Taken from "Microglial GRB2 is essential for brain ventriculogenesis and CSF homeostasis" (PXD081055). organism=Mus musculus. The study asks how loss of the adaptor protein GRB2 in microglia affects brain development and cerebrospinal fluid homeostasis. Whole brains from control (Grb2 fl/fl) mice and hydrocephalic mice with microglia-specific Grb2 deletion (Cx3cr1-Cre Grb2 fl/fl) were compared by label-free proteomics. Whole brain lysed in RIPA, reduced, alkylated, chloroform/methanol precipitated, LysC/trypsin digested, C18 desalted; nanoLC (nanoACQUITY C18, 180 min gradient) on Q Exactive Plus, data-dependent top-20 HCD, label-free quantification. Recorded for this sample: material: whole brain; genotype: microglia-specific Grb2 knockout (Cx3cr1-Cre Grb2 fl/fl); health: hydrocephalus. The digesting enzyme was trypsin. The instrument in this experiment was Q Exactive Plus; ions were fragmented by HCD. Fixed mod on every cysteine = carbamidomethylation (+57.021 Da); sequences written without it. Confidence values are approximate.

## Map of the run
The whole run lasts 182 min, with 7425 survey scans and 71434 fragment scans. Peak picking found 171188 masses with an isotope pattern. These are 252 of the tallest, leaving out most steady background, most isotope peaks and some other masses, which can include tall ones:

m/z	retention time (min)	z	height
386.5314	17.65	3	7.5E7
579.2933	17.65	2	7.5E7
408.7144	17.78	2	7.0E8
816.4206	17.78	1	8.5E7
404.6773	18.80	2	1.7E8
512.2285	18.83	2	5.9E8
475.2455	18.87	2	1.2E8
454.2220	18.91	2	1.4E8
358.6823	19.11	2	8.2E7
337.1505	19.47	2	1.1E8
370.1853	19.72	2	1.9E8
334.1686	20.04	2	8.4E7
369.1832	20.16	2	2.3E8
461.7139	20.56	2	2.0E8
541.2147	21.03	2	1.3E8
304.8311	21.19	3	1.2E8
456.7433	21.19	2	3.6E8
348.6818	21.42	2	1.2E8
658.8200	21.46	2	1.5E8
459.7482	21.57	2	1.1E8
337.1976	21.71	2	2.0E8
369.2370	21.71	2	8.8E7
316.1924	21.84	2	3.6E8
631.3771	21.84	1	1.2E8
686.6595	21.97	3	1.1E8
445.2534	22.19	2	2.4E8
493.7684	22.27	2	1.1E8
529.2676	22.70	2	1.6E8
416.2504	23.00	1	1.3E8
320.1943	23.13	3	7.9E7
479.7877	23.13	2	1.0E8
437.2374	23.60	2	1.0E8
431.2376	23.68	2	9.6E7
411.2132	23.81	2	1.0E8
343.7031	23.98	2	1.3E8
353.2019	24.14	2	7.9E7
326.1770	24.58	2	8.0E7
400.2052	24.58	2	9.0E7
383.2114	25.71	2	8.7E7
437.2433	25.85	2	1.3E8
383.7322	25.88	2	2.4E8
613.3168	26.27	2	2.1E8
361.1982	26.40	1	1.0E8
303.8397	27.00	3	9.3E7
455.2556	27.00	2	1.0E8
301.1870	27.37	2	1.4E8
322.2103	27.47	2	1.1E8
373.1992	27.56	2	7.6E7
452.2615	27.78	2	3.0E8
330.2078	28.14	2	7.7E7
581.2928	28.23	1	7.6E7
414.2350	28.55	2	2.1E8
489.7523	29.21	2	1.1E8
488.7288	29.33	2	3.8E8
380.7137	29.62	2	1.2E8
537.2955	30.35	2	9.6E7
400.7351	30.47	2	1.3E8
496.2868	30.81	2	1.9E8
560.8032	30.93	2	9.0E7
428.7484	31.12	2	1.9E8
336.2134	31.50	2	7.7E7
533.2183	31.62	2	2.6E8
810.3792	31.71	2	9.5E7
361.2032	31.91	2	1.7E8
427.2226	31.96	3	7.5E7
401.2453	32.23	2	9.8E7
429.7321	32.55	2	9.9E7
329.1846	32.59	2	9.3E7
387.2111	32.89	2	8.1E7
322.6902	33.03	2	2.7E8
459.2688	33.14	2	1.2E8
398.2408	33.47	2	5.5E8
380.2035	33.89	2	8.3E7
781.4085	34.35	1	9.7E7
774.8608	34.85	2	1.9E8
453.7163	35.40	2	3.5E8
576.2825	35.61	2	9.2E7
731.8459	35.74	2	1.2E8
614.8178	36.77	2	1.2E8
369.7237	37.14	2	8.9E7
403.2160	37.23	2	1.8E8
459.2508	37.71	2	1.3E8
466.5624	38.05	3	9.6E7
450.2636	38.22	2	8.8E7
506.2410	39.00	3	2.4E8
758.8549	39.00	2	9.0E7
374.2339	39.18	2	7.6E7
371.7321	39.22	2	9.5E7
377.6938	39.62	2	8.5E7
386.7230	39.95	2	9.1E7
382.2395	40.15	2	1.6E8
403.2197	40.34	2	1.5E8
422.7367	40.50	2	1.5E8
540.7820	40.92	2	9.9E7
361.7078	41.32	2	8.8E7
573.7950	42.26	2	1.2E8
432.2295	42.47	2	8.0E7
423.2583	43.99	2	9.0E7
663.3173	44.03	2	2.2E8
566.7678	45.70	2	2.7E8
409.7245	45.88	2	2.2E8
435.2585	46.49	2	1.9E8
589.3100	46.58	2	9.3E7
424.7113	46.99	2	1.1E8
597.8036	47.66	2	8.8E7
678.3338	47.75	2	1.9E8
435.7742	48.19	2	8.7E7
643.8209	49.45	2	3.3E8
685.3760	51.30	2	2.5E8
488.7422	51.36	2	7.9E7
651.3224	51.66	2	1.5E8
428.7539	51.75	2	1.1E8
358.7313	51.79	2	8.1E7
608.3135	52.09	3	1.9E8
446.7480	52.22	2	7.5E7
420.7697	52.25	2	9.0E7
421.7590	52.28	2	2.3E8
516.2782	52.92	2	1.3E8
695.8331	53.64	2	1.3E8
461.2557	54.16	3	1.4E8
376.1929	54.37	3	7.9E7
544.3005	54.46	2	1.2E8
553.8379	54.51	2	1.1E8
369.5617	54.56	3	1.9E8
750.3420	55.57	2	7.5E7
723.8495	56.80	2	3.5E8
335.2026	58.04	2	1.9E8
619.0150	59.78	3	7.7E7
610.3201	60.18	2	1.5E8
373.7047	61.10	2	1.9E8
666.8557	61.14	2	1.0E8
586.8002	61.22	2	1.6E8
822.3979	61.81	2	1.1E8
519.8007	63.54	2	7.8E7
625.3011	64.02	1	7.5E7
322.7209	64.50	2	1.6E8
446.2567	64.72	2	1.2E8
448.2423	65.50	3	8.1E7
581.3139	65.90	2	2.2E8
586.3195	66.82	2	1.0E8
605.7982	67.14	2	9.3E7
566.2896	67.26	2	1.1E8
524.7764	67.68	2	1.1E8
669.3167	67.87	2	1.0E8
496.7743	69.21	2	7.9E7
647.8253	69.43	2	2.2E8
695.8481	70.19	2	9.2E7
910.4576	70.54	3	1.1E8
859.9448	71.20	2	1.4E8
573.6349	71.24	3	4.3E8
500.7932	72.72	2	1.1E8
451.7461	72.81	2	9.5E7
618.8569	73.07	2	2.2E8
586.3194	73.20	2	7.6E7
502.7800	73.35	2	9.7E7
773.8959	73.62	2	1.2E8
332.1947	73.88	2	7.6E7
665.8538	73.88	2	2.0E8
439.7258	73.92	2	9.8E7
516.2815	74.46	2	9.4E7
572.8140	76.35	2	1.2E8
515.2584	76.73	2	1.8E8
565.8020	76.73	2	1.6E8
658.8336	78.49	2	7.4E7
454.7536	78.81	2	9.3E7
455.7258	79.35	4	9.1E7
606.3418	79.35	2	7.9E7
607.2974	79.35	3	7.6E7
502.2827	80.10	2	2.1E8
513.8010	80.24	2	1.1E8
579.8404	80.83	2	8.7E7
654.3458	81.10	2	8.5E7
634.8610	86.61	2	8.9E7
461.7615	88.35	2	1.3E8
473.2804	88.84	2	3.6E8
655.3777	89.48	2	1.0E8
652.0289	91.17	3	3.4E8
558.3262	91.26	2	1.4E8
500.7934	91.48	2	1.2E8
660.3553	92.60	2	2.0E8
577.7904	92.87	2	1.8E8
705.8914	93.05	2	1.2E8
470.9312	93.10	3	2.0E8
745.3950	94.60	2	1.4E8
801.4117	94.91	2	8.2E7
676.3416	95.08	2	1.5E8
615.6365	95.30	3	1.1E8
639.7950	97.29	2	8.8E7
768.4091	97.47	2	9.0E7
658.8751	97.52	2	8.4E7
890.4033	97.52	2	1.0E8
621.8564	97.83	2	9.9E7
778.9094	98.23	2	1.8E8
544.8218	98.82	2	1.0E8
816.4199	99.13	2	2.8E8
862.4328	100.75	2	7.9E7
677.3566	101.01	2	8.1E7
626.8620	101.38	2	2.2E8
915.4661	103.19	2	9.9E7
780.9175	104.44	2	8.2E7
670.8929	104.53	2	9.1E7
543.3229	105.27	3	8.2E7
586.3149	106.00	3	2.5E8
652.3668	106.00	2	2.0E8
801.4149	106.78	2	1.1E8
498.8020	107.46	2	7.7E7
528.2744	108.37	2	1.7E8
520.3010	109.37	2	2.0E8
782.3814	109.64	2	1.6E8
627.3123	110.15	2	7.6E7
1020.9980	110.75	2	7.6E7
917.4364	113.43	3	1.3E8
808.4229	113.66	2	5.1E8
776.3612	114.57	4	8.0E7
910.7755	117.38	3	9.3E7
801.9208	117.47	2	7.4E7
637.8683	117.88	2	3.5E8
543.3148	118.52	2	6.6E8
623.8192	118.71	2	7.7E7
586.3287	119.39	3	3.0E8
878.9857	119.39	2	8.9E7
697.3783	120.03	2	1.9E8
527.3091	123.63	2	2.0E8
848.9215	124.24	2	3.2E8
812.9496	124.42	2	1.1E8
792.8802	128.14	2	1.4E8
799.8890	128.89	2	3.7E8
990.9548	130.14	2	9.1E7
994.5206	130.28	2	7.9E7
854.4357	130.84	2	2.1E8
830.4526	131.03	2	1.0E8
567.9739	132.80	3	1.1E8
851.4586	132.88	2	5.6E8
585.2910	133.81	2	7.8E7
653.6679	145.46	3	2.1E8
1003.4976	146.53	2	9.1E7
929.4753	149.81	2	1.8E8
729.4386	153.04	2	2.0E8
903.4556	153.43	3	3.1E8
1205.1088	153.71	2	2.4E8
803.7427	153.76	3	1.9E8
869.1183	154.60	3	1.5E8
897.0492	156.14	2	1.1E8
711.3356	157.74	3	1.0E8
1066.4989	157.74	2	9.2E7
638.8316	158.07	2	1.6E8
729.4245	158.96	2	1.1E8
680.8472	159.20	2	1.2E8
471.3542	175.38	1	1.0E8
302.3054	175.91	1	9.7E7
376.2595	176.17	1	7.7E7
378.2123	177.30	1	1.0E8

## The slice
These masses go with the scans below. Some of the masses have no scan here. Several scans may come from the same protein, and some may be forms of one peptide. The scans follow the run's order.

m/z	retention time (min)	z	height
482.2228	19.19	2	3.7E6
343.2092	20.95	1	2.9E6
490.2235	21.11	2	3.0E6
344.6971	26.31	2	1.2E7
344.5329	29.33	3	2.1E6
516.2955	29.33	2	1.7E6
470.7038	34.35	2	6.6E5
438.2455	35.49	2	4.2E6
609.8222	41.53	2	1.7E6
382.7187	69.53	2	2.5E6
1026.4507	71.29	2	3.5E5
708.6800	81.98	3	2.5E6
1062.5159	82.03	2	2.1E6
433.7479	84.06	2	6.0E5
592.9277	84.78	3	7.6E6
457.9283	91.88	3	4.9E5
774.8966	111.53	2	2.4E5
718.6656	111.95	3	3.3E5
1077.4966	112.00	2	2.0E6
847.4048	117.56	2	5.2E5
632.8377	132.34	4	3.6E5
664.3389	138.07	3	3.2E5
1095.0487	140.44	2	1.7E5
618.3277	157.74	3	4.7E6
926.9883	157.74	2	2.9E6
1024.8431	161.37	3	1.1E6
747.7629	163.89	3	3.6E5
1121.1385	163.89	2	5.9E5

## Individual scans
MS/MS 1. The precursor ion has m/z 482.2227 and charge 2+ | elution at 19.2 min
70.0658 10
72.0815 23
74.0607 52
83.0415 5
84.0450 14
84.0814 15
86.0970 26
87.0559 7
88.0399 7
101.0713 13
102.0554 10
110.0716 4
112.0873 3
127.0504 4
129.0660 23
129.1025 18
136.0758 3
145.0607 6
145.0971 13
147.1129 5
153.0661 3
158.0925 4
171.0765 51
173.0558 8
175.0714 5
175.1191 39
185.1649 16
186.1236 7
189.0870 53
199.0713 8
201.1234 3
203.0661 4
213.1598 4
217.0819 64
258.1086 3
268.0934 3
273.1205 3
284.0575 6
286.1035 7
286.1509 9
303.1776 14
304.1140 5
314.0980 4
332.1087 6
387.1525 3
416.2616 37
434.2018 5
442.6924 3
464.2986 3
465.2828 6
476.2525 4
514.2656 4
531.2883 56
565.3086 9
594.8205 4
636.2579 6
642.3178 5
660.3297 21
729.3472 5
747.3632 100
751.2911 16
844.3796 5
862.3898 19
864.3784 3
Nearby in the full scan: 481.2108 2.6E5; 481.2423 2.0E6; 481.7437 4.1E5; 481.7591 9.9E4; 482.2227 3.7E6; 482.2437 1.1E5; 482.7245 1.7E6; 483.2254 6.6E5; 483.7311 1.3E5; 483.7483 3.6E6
Labelled peaks: 175.1191: y1; 303.1776: y2; 416.2616: y3; 531.2883: y4; 660.3297: y5; 747.3632: y6; 862.3898: y7; 217.0819: b2; 304.1140: b3; 158.0925: y1-NH3; 286.1509: y2-NH3; 514.2656: y4-NH3; 642.3178: y5-H2O; 729.3472: y6-H2O; 844.3796: y7-H2O; 199.0713: b2-H2O; 286.1035: b3-H2O; 74.0607: a1; 189.0870: a2; 175.0714: int DS-CO; 203.0661: int DS; 314.0980: int DSE-H2O; 332.1087: int DSE; 84.0450: imm E-H2O; 86.0970: imm L/I; 88.0399: imm D; 101.0713: imm Q; 102.0554: imm E; 112.0873: imm R-NH3
Candidate: TDSEDLQR
Assignment confidence: confident
Protein: Prolyl endopeptidase-like (Prepl, Q8C167)

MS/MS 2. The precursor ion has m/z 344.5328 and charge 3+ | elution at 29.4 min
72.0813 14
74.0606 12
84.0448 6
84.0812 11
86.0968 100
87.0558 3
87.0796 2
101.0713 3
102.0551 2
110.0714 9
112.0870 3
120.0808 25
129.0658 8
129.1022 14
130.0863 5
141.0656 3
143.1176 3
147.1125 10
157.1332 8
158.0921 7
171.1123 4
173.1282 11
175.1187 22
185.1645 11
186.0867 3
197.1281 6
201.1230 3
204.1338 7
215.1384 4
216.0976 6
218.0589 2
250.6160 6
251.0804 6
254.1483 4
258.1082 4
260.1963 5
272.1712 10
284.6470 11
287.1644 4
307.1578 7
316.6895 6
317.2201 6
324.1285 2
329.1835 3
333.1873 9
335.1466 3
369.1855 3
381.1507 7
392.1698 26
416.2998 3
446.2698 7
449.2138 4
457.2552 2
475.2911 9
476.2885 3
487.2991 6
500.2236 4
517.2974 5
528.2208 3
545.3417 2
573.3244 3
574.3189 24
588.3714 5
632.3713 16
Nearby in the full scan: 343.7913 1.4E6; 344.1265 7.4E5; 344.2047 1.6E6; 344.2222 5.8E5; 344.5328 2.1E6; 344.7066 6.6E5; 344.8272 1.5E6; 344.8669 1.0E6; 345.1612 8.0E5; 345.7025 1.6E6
Labelled peaks: 175.1187: y1; 416.2998: y3; 545.3417: y4; 632.3713: y5; 316.6895: y5^2; 216.0976: b2; 158.0921: y1-NH3; 457.2552: y8-NH3^2; 74.0606: a1; 84.0448: imm E-H2O; 84.0812: imm K-NH3; 86.0968: imm L/I; 87.0558: imm N; 102.0551: imm E; 112.0870: imm R-NH3
Candidate: TNAISEIKR
Assignment confidence: confident
Protein: Drebrin-like protein (Dbnl, Q62418)

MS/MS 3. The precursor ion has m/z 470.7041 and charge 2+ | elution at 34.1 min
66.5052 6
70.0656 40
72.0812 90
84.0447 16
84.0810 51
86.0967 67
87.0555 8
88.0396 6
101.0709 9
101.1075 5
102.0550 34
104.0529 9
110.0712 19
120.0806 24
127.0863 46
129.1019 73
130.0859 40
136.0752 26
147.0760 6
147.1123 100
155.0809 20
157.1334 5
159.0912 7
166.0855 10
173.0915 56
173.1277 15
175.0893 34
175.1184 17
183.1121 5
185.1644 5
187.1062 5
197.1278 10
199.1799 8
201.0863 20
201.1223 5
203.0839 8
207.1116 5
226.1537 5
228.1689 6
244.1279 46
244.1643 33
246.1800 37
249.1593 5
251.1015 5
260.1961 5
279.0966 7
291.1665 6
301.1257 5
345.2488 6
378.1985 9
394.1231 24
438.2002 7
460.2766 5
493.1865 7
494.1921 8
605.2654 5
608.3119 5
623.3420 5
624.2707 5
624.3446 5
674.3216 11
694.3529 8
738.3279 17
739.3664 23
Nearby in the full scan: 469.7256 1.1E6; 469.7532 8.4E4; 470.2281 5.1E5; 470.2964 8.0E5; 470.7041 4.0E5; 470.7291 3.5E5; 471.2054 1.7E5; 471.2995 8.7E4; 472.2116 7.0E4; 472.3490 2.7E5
Labelled peaks: 147.1123: y1; 291.1665: y3; 438.2002: y4; 624.2707: y5; 738.3279: y6; 203.0839: b2; 129.1019: y1-H2O; 130.0859: y1-NH3; 187.1062: y2-NH3; 674.3216: y6-CH4SO; 175.0893: a2; 84.0810: imm K-NH3; 87.0555: imm N; 101.1075: imm K; 104.0529: imm M; 159.0912: imm W
Candidate: AMNWM[+15.9949]SGK
Assignment confidence: confident
Protein: ATP-dependent 6-phosphofructokinase, muscle type (Pfkm, P47857)

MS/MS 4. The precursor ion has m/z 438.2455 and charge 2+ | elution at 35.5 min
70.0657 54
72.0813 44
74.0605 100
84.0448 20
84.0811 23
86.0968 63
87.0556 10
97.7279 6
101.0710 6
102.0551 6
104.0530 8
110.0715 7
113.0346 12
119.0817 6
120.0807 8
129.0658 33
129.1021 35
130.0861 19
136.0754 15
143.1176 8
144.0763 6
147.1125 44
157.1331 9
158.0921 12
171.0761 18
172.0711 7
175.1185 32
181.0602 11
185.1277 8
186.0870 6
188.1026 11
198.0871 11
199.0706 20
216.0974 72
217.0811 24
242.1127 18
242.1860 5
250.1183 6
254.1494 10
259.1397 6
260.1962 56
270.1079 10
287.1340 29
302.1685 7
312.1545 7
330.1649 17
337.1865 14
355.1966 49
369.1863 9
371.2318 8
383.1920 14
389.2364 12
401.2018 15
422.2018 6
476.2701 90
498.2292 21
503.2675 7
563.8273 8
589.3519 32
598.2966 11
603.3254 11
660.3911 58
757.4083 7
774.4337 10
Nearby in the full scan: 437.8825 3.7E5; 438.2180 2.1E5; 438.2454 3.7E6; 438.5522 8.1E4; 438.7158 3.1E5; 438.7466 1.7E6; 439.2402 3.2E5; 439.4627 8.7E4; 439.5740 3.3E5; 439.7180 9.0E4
Relative to scan 2, this peptide measures about 156.10 Da lighter. Shared peaks include scan 2's b2. Moved by the same mass: that scan's y3 to 260.1962 (y2 here), y4 to 389.2364 (y3 here), y5 to 476.2701 (y4 here).
Labelled peaks: 147.1125: y1; 260.1962: y2; 389.2364: y3; 476.2701: y4; 589.3519: y5; 660.3911: y6; 774.4337: y7; 216.0974: b2; 287.1340: b3; 129.1021: y1-H2O; 130.0861: y1-NH3; 242.1860: y2-H2O; 371.2318: y3-H2O; 757.4083: y7-NH3; 198.0871: b2-H2O; 199.0706: b2-NH3; 270.1079: b3-NH3; 383.1920: b4-NH3; 74.0605: a1; 188.1026: a2; 259.1397: a3; 157.1331: int AI-CO; 158.0921: int NA-CO; 185.1277: int AI; 186.0870: int NA; 217.0811: int SE; 312.1545: int ISE-H2O; 330.1649: int ISE; 401.2018: int AISE; 84.0448: imm E-H2O; 84.0811: imm K-NH3; 86.0968: imm L/I; 87.0556: imm N; 102.0551: imm E
Candidate: TNAISEIK
Assignment confidence: confident
Protein: Drebrin-like protein (Dbnl, Q62418)

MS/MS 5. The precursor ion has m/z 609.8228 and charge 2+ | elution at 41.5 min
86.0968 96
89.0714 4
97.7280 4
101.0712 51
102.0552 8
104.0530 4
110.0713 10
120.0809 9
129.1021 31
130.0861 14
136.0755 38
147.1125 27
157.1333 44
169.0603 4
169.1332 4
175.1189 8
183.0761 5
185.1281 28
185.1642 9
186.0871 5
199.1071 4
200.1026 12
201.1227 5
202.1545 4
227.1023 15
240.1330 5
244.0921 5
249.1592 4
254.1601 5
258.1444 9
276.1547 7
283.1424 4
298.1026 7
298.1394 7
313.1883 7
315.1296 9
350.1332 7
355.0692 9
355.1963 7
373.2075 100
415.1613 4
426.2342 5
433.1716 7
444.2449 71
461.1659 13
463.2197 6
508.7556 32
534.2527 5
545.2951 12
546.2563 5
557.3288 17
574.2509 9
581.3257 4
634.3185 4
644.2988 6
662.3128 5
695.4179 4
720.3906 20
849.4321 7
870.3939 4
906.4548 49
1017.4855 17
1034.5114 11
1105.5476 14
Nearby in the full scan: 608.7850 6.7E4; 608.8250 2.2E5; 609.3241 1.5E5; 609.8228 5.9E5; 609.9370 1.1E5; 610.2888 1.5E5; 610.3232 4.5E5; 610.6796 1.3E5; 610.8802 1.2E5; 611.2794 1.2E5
Labelled peaks: 147.1125: y1; 276.1547: y2; 373.2075: y3; 444.2449: y4; 557.3288: y5; 720.3906: y6; 849.4321: y7; 906.4548: y8; 1034.5114: y9; 1105.5476: y10; 185.1281: b2; 313.1883: b3; 662.3128: b6; 129.1021: y1-H2O; 130.0861: y1-NH3; 258.1444: y2-H2O; 355.1963: y3-H2O; 426.2342: y4-H2O; 1017.4855: y9-NH3; 508.7556: y9-H2O^2; 644.2988: b6-H2O; 157.1333: a2; 634.3185: a6; 186.0871: int QG; 199.1071: int PE-CO; 200.1026: int AQ; 227.1023: int PE; 298.1394: int APE; 315.1296: int QGE; 350.1332: int GEY; 463.2197: int GEYI; 86.0968: imm L/I; 101.0712: imm Q; 102.0552: imm E; 136.0755: imm Y
Candidate: LAQGEYIAPEK
Assignment confidence: confident
Protein: Long-chain-fatty-acid--CoA ligase 1 (Acsl1, P41216) (or a close relative)

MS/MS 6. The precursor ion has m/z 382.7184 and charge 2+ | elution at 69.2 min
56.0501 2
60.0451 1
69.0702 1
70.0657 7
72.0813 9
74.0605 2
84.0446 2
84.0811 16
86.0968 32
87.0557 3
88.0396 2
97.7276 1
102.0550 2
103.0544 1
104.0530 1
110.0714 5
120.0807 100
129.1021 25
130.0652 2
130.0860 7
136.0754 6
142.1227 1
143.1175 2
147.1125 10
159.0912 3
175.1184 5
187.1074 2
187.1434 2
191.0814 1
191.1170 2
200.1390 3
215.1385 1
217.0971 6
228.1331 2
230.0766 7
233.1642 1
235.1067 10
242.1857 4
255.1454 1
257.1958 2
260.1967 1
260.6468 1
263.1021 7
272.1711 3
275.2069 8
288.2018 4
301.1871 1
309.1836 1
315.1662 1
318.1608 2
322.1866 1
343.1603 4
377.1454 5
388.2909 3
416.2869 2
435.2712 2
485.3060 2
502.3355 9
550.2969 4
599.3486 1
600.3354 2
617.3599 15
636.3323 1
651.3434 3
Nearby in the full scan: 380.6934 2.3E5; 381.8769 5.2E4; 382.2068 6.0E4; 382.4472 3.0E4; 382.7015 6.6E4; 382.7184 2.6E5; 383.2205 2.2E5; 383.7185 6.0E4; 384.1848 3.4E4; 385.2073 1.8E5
Labelled peaks: no ion series assigned
Candidate: not identified

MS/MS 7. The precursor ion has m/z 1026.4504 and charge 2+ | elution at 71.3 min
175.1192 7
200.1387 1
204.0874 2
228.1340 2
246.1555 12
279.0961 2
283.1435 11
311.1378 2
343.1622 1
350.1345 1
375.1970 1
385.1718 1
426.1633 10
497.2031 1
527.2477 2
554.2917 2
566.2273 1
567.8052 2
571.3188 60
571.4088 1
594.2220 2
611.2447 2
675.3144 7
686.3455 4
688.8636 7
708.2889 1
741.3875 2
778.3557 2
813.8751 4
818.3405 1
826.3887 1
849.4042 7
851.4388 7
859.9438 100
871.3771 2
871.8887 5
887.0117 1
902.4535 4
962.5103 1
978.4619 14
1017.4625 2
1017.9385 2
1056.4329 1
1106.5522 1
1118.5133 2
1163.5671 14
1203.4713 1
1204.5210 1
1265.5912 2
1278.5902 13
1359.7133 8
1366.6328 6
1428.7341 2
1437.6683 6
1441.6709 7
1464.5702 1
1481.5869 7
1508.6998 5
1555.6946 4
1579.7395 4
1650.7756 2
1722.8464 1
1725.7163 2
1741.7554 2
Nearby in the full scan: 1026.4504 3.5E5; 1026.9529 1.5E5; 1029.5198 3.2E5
Labelled peaks: 175.1192: y1; 246.1555: y2; 375.1970: y3; 571.3188: y5; 686.3455: y6; 849.4042: y7; 978.4619: y8; 1106.5522: y9; 1163.5671: y10; 1278.5902: y11; 1441.6709: y12; 1555.6946: y13; 778.3557: y13^2; 813.8751: y14^2; 1741.7554: y15; 871.3771: y15^2; 311.1378: b2; 426.1633: b3; 497.2031: b4; 611.2447: b5; 1203.4713: b10; 1481.5869: b12; 554.2917: y5-NH3; 594.2220: b5-NH3; 1056.4329: b9-H2O; 1464.5702: b12-NH3; 283.1435: a2; 1017.4625: precursor-H2O^2; 1017.9385: precursor-NH3^2; 279.0961: int YD; 350.1345: int YDA
Candidate: FYDANYDGKEYDPVEAR
Assignment confidence: confident
Protein: Microtubule-associated protein RP/EB family member 2 (Mapre2, Q8R001)

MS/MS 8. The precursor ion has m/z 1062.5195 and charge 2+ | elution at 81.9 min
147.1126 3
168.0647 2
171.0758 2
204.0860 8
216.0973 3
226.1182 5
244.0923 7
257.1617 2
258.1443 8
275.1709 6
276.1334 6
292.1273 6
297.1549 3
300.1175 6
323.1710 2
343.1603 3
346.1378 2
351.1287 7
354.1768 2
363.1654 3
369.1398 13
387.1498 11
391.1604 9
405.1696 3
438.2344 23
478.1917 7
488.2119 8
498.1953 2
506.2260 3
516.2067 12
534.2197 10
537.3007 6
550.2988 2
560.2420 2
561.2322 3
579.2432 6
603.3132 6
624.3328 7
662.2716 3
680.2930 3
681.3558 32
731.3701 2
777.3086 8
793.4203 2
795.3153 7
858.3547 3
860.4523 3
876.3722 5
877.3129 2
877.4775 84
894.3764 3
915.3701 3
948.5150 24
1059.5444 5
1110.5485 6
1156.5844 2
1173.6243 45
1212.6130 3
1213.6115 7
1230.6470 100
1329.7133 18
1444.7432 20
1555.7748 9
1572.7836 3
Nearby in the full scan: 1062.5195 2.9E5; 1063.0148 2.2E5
Labelled peaks: 147.1126: y1; 275.1709: y2; 438.2344: y3; 537.3007: y4; 624.3328: y5; 681.3558: y6; 877.4775: y8; 948.5150: y9; 1173.6243: y11; 1230.6470: y12; 1329.7133: y13; 1444.7432: y14; 680.2930: b6; 795.3153: b7; 894.3764: b8; 257.1617: y2-H2O; 258.1443: y2-NH3; 1059.5444: y10-NH3; 1213.6115: y12-NH3; 1555.7748: y15-NH3; 300.1175: b3-H2O; 387.1498: b4-H2O; 534.2197: b5-H2O; 662.2716: b6-H2O; 777.3086: b7-H2O; 876.3722: b8-H2O; 216.0973: int QD-CO; 226.1182: int PQ; 244.0923: int QD; 276.1334: int FQ; 292.1273: int YQ; 297.1549: int PQA; 343.1603: int QDV; 354.1768: int GPQA; 363.1654: int SFQ; 391.1604: int FQD; 478.1917: int SFQD; 550.2988: int PQAPVG; 603.3132: int PVGSVY
Candidate: ESTSFQDVGPQAPVGSVYQK
Assignment confidence: confident
Protein: Drebrin-like protein (Dbnl, Q62418)

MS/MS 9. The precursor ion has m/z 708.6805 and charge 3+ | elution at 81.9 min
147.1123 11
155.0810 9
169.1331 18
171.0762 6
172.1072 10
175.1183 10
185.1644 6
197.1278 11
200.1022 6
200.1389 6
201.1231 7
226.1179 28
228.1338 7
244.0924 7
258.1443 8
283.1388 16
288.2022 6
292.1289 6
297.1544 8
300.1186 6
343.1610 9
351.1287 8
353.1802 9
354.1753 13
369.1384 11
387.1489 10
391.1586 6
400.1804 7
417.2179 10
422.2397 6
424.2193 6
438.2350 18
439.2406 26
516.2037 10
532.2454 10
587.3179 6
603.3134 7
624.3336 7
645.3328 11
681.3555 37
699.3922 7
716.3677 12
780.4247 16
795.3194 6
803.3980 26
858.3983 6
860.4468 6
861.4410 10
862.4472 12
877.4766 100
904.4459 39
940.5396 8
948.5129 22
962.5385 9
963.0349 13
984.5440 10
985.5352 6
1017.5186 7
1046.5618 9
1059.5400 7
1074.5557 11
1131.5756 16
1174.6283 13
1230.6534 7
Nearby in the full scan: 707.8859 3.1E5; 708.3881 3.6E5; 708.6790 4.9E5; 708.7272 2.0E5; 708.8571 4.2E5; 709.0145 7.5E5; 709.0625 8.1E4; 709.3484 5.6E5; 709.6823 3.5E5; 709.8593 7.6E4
Same neutral mass as scan 8, in a different charge state and at about the same time. The peaks in common include scan 8's b7, y1, y3, y5, y6, y8, y9 and y12.
Labelled peaks: 147.1123: y1; 438.2350: y3; 624.3336: y5; 681.3555: y6; 780.4247: y7; 877.4766: y8; 439.2406: y8^2; 948.5129: y9; 587.3179: y11^2; 1230.6534: y12; 860.4468: y16^2; 795.3194: b7; 258.1443: y2-NH3; 1059.5400: y10-NH3; 300.1186: b3-H2O; 387.1489: b4-H2O; 283.1388: int GPQ; 297.1544: int PQA; 343.1610: int QDV; 354.1753: int GPQA; 391.1586: int FQD; 400.1804: int QDVG; 603.3134: int PVGSVY
Candidate: ESTSFQDVGPQAPVGSVYQK
Assignment confidence: confident
Protein: Drebrin-like protein (Dbnl, Q62418)

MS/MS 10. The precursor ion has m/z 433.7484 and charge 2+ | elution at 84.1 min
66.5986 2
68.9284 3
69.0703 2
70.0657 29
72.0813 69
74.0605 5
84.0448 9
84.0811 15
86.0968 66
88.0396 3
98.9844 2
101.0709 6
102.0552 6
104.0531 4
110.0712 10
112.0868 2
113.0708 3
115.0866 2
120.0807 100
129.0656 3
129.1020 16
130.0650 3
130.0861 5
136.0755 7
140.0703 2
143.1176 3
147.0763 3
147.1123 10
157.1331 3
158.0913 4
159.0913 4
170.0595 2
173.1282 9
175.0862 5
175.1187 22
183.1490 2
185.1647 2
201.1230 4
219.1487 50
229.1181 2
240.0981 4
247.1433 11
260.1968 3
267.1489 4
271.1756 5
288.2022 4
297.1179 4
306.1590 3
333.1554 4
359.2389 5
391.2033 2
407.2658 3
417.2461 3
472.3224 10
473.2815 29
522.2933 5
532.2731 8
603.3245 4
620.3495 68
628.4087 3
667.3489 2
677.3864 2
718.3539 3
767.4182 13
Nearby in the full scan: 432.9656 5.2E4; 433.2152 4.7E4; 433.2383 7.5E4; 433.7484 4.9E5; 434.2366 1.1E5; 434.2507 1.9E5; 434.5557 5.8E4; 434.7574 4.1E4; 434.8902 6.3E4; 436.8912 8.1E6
Labelled peaks: 175.1187: y1; 288.2022: y2; 473.2815: y4; 620.3495: y5; 767.4182: y6; 247.1433: b2; 158.0913: y1-NH3; 271.1756: y2-NH3; 603.3245: y5-NH3; 219.1487: a2; 333.1554: int FGQ; 72.0813: imm V; 84.0448: imm Q-NH3; 86.0968: imm L/I; 101.0709: imm Q; 112.0868: imm R-NH3; 120.0807: imm F
Candidate: VFFGQLR
Assignment confidence: confident
Protein: E3 ubiquitin-protein ligase synoviolin (Syvn1, Q9DBY1)

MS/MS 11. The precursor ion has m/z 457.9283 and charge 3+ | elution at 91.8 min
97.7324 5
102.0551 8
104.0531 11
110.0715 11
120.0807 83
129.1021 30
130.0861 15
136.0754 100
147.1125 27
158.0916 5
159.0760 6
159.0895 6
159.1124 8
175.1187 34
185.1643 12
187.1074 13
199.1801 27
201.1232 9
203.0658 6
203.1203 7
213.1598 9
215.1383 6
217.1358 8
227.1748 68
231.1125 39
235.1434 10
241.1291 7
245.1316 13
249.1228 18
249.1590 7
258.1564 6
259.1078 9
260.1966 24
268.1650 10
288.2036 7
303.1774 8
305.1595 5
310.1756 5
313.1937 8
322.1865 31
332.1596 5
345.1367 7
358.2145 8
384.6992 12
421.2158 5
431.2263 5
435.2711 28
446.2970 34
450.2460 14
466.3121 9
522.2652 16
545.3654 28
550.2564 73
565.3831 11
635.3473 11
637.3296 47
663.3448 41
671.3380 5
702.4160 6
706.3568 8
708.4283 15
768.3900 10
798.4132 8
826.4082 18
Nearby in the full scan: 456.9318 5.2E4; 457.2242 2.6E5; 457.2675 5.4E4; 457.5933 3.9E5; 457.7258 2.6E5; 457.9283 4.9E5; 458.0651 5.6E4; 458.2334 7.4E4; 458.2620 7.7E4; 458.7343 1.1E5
Labelled peaks: no ion series assigned
Candidate: unknown

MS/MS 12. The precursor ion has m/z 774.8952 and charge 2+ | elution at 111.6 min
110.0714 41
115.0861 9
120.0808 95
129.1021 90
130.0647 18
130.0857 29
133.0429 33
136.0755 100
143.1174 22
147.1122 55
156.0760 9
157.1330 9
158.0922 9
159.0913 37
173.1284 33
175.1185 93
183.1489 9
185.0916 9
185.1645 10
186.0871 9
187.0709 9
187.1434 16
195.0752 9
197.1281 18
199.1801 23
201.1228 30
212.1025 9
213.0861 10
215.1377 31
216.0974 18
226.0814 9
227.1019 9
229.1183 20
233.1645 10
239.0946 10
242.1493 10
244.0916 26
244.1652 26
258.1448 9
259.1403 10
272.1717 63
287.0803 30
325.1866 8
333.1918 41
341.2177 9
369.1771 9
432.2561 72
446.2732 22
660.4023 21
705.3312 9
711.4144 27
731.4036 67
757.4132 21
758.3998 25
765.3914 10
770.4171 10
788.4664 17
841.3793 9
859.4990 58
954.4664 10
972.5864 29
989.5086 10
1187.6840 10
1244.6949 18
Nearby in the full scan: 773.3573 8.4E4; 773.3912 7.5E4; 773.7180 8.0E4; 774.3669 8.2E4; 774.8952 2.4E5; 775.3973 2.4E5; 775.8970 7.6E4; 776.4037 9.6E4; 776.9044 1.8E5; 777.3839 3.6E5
Labelled peaks: 147.1122: y1; 333.1918: y2; 446.2732: y3; 660.4023: y5; 788.4664: y6; 859.4990: y7; 972.5864: y8; 1187.6840: y10; 1244.6949: y11; 129.1021: y1-H2O; 130.0857: y1-NH3; 287.0803: b3-H2O; 133.0429: imm C(cam); 159.0913: imm W
Candidate: GSCGSQLAQTLLWK
Assignment confidence: confident
Protein: GTPase-activating Rap/Ran-GAP domain-like protein 3 (Garnl3, Q3V0G7)

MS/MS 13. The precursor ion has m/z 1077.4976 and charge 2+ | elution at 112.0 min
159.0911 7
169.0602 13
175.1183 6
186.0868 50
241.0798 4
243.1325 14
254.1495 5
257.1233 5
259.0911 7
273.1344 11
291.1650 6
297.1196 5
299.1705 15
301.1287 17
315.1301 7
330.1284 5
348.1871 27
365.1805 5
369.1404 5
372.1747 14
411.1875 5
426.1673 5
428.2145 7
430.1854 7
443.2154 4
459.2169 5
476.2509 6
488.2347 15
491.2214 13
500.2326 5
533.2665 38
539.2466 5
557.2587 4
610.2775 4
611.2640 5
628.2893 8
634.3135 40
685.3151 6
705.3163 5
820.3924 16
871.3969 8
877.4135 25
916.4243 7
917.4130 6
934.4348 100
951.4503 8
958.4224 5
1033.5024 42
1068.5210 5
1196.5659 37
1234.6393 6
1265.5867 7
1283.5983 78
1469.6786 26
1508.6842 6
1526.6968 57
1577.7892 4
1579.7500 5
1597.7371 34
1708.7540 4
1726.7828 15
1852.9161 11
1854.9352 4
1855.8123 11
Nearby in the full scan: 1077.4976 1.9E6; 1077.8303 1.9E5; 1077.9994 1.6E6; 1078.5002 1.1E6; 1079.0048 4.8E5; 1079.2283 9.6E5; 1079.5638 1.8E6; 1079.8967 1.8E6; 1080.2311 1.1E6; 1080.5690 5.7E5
Labelled peaks: 291.1650: y3; 348.1871: y4; 533.2665: y6; 634.3135: y7; 820.3924: y8; 877.4135: y9; 934.4348: y10; 1033.5024: y11; 1196.5659: y12; 1283.5983: y13; 1469.6786: y14; 1526.6968: y15; 1597.7371: y16; 1726.7828: y17; 1855.8123: y18; 186.0868: b2; 299.1705: b3; 428.2145: b4; 557.2587: b5; 628.2893: b6; 685.3151: b7; 871.3969: b8; 958.4224: b9; 459.2169: y5-NH3; 916.4243: y10-H2O; 917.4130: y10-NH3; 1265.5867: y13-H2O; 1508.6842: y15-H2O; 1708.7540: y17-H2O; 169.0602: b2-NH3; 411.1875: b4-NH3; 539.2466: b5-H2O; 610.2775: b6-H2O; 611.2640: b6-NH3; 241.0798: int EE-H2O; 243.1325: int IE; 259.0911: int EE; 301.1287: int GGW; 330.1284: int EEA; 372.1747: int IEE; 443.2154: int IEEA; 500.2326: int QIEE; 159.0911: imm W
Candidate: GQIEEAGWSYVGGWTGQGGSK
Assignment confidence: confident
Protein: ATP-dependent 6-phosphofructokinase, muscle type (Pfkm, P47857)

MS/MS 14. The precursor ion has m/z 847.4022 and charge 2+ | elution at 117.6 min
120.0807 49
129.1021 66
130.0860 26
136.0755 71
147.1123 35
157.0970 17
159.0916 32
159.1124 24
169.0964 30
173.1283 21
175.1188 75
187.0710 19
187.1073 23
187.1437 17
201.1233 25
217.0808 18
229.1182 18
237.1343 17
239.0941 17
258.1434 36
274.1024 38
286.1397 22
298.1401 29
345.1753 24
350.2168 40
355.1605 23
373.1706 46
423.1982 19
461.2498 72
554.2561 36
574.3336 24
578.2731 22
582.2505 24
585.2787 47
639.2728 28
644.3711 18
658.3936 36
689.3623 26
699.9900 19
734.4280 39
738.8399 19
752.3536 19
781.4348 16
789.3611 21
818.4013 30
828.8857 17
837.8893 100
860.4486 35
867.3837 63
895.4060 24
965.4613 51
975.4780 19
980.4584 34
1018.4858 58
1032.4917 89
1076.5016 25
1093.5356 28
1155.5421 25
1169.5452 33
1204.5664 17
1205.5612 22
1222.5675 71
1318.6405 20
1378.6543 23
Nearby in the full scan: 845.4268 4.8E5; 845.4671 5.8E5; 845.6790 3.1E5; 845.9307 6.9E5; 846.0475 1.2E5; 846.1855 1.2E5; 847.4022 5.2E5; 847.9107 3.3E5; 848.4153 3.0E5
Labelled peaks: 147.1123: y1; 461.2498: y3; 574.3336: y4; 689.3623: y5; 818.4013: y6; 965.4613: y7; 1093.5356: y8; 1222.5675: y9; 1378.6543: y11; 187.1073: b2; 373.1706: b4; 129.1021: y1-H2O; 130.0860: y1-NH3; 258.1434: y2-NH3; 1076.5016: y8-NH3; 1204.5664: y9-H2O; 789.3611: y13-NH3^2; 169.0964: b2-H2O; 298.1401: b3-H2O; 355.1605: b4-H2O; 159.1124: a2; 345.1753: a4; 274.1024: int SEG; 286.1397: int EGV; 120.0807: imm F; 159.0916: imm W; 1205.5612: y9-H2O M+1
Candidate: VSEGVEQFEDIWQK
Assignment confidence: fairly confident
Protein: CCR4-NOT transcription complex subunit 3 (Cnot3, Q8K0V4)

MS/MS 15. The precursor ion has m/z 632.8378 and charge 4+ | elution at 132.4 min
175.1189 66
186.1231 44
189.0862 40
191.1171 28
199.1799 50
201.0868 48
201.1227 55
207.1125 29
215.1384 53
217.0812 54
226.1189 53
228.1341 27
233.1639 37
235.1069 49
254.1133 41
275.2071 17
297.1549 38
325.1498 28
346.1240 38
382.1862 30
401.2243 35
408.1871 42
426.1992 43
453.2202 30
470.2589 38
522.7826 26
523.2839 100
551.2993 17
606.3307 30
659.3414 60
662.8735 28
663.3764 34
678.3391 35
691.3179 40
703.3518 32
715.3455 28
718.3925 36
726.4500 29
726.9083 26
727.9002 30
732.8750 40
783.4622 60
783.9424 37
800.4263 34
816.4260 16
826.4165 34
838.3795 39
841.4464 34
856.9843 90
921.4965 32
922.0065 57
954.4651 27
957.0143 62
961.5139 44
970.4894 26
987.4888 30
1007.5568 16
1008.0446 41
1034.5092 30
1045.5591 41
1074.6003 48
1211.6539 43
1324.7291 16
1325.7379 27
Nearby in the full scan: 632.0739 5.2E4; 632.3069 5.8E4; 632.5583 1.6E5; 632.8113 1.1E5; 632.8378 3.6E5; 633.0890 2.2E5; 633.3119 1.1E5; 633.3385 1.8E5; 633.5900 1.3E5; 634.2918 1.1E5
Labelled peaks: 275.2071: y2; 961.5139: y8; 1074.6003: y9; 1211.6539: y10; 606.3307: y10^2; 1324.7291: y11; 662.8735: y11^2; 726.9083: y12^2; 856.9843: y14^2; 921.4965: y15^2; 957.0143: y16^2; 1007.5568: y17^2; 800.4263: y22^3; 201.0868: b2; 718.3925: y12-NH3^2; 254.1133: b3-H2O; 325.1498: b4-H2O; 426.1992: b5-H2O; 663.3764: y11^2 M+1
Candidate: EAAATATAEFLQLHLESVEELKK
Assignment confidence: confident
Protein: Syntaxin-17 (Stx17, Q9D0I4)

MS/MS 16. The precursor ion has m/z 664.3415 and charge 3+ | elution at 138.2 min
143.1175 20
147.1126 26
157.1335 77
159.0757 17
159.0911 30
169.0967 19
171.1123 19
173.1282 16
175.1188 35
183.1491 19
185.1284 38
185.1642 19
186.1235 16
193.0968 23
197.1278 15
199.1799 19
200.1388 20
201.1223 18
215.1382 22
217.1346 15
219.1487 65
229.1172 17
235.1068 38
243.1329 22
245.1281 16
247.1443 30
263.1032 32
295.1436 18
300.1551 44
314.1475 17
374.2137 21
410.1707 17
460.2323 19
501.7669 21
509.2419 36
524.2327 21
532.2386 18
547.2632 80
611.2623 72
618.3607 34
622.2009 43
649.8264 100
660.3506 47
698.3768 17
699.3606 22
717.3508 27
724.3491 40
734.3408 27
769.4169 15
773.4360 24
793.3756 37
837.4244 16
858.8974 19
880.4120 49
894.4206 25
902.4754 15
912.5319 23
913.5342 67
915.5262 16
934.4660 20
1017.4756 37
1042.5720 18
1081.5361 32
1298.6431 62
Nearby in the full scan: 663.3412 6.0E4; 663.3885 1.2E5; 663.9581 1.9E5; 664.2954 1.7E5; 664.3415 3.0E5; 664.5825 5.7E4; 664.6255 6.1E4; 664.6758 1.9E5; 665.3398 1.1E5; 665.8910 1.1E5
Labelled peaks: 175.1188: y1; 374.2137: y3; 717.3508: y6; 880.4120: y7; 1017.4756: y8; 509.2419: y8^2; 1298.6431: y11; 649.8264: y11^2; 699.3606: y12^2; 185.1284: b2; 300.1551: b3; 837.4244: y14-H2O^2; 157.1335: a2; 410.1707: int DFF
Candidate: ALDFFVPALHYEVDAQR
Assignment confidence: confident
Protein: Serine/threonine-protein kinase ULK3 (Ulk3, Q3U3Q1)
Probable second peptide in the scan: M[+15.9949]EDTEPFSAELLSAMM[+15.9949]R/3 at m/z 663.96, with 524.2327: y4; 611.2623: y5; 622.2009: b5; 724.3491: y6

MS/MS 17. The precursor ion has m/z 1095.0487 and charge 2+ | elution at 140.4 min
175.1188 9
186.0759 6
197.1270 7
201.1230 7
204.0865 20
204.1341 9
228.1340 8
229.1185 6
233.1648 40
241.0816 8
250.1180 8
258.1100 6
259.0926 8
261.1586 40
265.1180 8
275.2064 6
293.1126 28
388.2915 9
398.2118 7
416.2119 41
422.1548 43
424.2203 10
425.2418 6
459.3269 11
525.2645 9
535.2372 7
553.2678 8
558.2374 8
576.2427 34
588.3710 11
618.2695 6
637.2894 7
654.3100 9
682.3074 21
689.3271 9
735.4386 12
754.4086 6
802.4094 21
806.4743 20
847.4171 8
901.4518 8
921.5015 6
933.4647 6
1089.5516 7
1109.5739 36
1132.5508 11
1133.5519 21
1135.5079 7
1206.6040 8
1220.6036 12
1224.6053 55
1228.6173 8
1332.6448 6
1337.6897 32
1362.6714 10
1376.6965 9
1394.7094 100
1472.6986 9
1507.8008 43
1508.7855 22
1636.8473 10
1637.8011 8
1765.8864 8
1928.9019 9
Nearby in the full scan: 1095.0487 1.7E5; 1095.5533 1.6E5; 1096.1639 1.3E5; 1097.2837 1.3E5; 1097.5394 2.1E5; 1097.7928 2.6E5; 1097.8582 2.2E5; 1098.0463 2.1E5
Labelled peaks: 275.2064: y2; 388.2915: y3; 459.3269: y4; 588.3710: y5; 735.4386: y6; 806.4743: y7; 921.5015: y8; 1109.5739: y10; 1224.6053: y11; 1337.6897: y12; 1394.7094: y13; 1507.8008: y14; 754.4086: y14^2; 1636.8473: y15; 1765.8864: y16; 261.1586: b2; 424.2203: b3; 553.2678: b4; 682.3074: b5; 1206.6040: y11-H2O; 1376.6965: y13-H2O; 233.1648: a2; 654.3100: a5; 201.1230: int LD-CO; 229.1185: int LD; 241.0816: int EE-H2O; 259.0926: int EE; 265.1180: int YE-CO; 293.1126: int YE; 422.1548: int YEE; 535.2372: int LYEE
Candidate: FLYEELGLDSTDAFEALKK
Assignment confidence: fairly confident
Protein: Prolyl endopeptidase-like (Prepl, Q8C167)

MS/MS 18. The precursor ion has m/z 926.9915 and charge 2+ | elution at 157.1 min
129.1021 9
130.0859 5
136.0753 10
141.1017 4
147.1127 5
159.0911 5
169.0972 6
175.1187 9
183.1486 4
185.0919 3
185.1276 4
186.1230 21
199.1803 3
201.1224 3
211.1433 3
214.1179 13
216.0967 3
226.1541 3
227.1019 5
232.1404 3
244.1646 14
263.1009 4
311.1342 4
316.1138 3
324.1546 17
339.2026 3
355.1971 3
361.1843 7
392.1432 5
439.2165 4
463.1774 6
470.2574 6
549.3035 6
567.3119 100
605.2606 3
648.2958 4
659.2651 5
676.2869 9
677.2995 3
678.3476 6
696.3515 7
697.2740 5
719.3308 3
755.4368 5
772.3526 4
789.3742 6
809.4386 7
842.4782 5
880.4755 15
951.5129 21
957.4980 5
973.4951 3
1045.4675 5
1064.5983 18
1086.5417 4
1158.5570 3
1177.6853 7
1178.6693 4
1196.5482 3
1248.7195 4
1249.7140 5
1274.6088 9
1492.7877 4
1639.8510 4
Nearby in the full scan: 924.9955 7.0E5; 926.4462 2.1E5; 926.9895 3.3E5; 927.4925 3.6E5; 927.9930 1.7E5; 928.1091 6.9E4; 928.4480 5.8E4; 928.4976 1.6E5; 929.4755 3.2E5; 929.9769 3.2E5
Labelled peaks: 147.1127: y1; 244.1646: y2; 470.2574: y4; 567.3119: y5; 696.3515: y6; 809.4386: y7; 880.4755: y8; 951.5129: y9; 1064.5983: y10; 1177.6853: y11; 1248.7195: y12; 1492.7877: y14; 1639.8510: y15; 214.1179: b2; 361.1843: b3; 605.2606: b5; 676.2869: b6; 789.3742: b7; 973.4951: b9; 129.1021: y1-H2O; 130.0859: y1-NH3; 226.1541: y2-H2O; 355.1971: y3-H2O; 549.3035: y5-H2O; 678.3476: y6-H2O; 659.2651: b6-NH3; 772.3526: b7-NH3; 186.1230: a2; 648.2958: a6; 185.1276: int AI; 227.1019: int EP; 263.1009: int FD; 316.1138: int DEA; 324.1546: int EPP; 392.1432: int FDE; 463.1774: int FDEA; 1249.7140: y12 M+1
Candidate: NVFDEAILAALEPPEPK
Assignment confidence: confident
Protein: Cell division control protein 42 homolog (Cdc42, P60766)

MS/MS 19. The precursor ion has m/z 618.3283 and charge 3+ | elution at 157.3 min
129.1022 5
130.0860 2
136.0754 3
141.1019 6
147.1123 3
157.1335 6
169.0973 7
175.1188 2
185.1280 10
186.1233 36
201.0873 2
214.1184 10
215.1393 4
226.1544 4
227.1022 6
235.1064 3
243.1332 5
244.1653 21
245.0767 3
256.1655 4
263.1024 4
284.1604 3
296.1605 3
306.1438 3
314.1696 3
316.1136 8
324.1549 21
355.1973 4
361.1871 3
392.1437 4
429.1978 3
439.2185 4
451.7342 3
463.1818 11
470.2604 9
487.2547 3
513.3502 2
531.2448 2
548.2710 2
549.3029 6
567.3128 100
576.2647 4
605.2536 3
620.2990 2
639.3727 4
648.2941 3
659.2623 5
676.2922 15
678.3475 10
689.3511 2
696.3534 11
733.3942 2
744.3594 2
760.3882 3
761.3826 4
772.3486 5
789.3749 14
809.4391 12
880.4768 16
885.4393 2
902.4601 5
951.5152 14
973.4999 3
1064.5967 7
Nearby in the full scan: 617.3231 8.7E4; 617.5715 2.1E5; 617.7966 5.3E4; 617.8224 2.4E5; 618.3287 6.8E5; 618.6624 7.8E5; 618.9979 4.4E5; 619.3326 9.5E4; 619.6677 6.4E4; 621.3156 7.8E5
Same neutral mass as scan 18, at another charge and at about the same time. Recurring here: that scan's y2, y4, y5, y6, y7, y8, y9 and y10.
Labelled peaks: 147.1123: y1; 244.1653: y2; 470.2604: y4; 567.3128: y5; 284.1604: y5^2; 696.3534: y6; 809.4391: y7; 880.4768: y8; 951.5152: y9; 1064.5967: y10; 214.1184: b2; 361.1871: b3; 605.2536: b5; 676.2922: b6; 789.3749: b7; 902.4601: b8; 973.4999: b9; 129.1022: y1-H2O; 130.0860: y1-NH3; 226.1544: y2-H2O; 355.1973: y3-H2O; 549.3029: y5-H2O; 678.3475: y6-H2O; 659.2623: b6-NH3; 772.3486: b7-NH3; 885.4393: b8-NH3; 186.1233: a2; 648.2941: a6; 761.3826: a7; 157.1335: int AI-CO; 185.1280: int AI; 201.0873: int EA; 215.1393: int LE-CO; 227.1022: int EP; 235.1064: int FD-CO; 243.1332: int LE; 245.0767: int DE; 256.1655: int LAA; 263.1024: int FD; 296.1605: int EAI-H2O; 306.1438: int EPP-H2O; 314.1696: int EAI; 316.1136: int DEA; 324.1549: int EPP; 392.1437: int FDE; 429.1978: int DEAI; 463.1818: int FDEA
Candidate: NVFDEAILAALEPPEPK
Assignment confidence: confident
Protein: Cell division control protein 42 homolog (Cdc42, P60766)

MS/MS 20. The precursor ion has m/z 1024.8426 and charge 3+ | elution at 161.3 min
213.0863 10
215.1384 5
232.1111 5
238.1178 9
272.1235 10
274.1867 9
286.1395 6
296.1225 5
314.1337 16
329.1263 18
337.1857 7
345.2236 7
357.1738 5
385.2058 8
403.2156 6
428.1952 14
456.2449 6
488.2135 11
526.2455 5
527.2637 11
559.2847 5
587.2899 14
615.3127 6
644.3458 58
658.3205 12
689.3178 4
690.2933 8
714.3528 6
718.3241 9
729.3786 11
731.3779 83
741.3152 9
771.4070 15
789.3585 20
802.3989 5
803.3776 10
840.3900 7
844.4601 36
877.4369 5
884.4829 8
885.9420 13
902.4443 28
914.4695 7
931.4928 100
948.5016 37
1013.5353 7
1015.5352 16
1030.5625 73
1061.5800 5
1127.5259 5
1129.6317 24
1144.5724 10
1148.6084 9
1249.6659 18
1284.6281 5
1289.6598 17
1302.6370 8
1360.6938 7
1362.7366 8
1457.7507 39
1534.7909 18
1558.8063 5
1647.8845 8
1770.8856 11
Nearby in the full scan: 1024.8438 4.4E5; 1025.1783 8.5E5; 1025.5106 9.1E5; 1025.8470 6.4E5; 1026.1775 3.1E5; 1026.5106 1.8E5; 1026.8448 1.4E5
Labelled peaks: 274.1867: y2; 345.2236: y3; 644.3458: y6; 731.3779: y7; 844.4601: y8; 931.4928: y9; 1030.5625: y10; 1129.6317: y11; 1289.6598: y12; 1360.6938: y13; 1457.7507: y14; 729.3786: y14^2; 1558.8063: y15; 1770.8856: y17; 885.9420: y17^2; 488.2135: b5; 587.2899: b6; 718.3241: b7; 789.3585: b8; 902.4443: b9; 1015.5352: b10; 1144.5724: b11; 1302.6370: b13; 714.3528: y7-NH3; 914.4695: y9-NH3; 1013.5353: y10-NH3; 877.4369: y17-NH3^2; 1284.6281: b13-H2O; 213.0863: int PD; 286.1395: int GVE; 296.1225: int TPD-H2O; 314.1337: int TPD; 329.1263: int PAC; 357.1738: int GVEA; 428.1952: int PACV; 527.2637: int PACVV
Candidate: MGVEAVMALLEGTPDTPACVVSLSGNQAVR
Assignment confidence: confident
Protein: ATP-dependent 6-phosphofructokinase, muscle type (Pfkm, P47857)

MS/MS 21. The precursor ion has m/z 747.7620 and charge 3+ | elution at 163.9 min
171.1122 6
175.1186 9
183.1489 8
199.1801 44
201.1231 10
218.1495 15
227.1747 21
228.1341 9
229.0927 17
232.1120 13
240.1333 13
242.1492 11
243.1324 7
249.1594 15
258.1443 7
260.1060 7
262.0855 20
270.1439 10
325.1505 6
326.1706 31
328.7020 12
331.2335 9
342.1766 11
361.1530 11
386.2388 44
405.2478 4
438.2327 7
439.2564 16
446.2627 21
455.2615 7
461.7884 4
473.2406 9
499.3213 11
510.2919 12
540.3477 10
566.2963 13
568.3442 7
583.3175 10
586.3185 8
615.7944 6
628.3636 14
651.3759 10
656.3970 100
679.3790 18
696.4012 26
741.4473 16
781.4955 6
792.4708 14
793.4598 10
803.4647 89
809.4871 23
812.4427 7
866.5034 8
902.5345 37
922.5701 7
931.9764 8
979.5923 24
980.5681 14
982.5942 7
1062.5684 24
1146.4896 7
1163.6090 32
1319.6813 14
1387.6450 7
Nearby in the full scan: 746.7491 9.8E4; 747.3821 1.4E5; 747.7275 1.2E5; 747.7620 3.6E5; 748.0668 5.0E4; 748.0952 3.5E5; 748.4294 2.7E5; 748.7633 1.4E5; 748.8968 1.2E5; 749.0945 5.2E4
Labelled peaks: 218.1495: y2; 331.2335: y3; 446.2627: y4; 656.3970: y6; 328.7020: y6^2; 803.4647: y7; 902.5345: y8; 1062.5684: y9; 1163.6090: y10; 227.1747: b2; 455.2615: b5; 568.3442: b6; 696.4012: b8; 809.4871: b9; 922.5701: b10; 979.5923: b11; 201.1231: y2-NH3; 438.2327: b5-NH3; 679.3790: b8-NH3; 199.1801: a2; 540.3477: a6; 781.4955: a9; 171.1122: int GI; 228.1341: int IN; 229.0927: int NGG; 232.1120: int CV-CO; 240.1333: int GVT-H2O; 242.1492: int GIA; 258.1443: int GVT; 260.1060: int CV; 262.0855: int TC; 326.1706: int PID; 342.1766: int INGG; 361.1530: int VTC; 439.2564: int PIDL; 473.2406: int FPID; 510.2919: int PIDLA
Candidate: LINGGIAGLIGVTCVFPIDLAK
Assignment confidence: confident
Protein: Mitochondrial glutamate carrier 1 (Slc25a22, Q9D6M3)

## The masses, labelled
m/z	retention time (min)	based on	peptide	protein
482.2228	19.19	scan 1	TDSEDLQR	Prepl
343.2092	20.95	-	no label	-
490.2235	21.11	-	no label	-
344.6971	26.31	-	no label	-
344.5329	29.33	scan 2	TNAISEIKR	Dbnl
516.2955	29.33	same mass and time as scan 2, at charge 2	TNAISEIKR	Dbnl
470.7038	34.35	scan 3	AMNWM[+15.9949]SGK	Pfkm
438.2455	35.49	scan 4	TNAISEIK	Dbnl
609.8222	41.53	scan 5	LAQGEYIAPEK	Acsl1 (or a close relative)
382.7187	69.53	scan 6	no label	-
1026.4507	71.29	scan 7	FYDANYDGKEYDPVEAR	Mapre2
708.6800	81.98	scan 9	ESTSFQDVGPQAPVGSVYQK	Dbnl
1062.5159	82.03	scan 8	ESTSFQDVGPQAPVGSVYQK	Dbnl
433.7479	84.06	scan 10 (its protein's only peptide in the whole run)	VFFGQLR	Syvn1 (rests on one peptide)
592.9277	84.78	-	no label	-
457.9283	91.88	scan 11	no label	-
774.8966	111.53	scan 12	GSCGSQLAQTLLWK	Garnl3
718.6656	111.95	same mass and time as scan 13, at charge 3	GQIEEAGWSYVGGWTGQGGSK	Pfkm
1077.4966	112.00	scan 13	GQIEEAGWSYVGGWTGQGGSK	Pfkm
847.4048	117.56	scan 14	VSEGVEQFEDIWQK	Cnot3
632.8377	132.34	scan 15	EAAATATAEFLQLHLESVEELKK	Stx17
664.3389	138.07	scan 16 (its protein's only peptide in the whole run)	ALDFFVPALHYEVDAQR	Ulk3 (rests on one peptide)
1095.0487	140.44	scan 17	FLYEELGLDSTDAFEALKK	Prepl
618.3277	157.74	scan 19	NVFDEAILAALEPPEPK	Cdc42
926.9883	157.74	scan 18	NVFDEAILAALEPPEPK	Cdc42
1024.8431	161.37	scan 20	MGVEAVMALLEGTPDTPACVVSLSGNQAVR	Pfkm
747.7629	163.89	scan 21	LINGGIAGLIGVTCVFPIDLAK	Slc25a22
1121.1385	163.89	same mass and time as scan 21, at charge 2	LINGGIAGLIGVTCVFPIDLAK	Slc25a22

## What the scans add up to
- Scans 1 and 17: 2 peptides of Prolyl endopeptidase-like (Prepl, Q8C167). These scans cover residues 462-469 and 703-721 of its 725 residues.
- Scans 2, 4, 8 and 9: 3 peptides of Drebrin-like protein (Dbnl, Q62418). These scans cover residues 145-173 of its 436 residues.
- Scans 3, 13 and 20: 3 peptides of ATP-dependent 6-phosphofructokinase, muscle type (Pfkm, P47857). These scans cover residues 316-345, 446-466 and 683-690 of its 780 residues.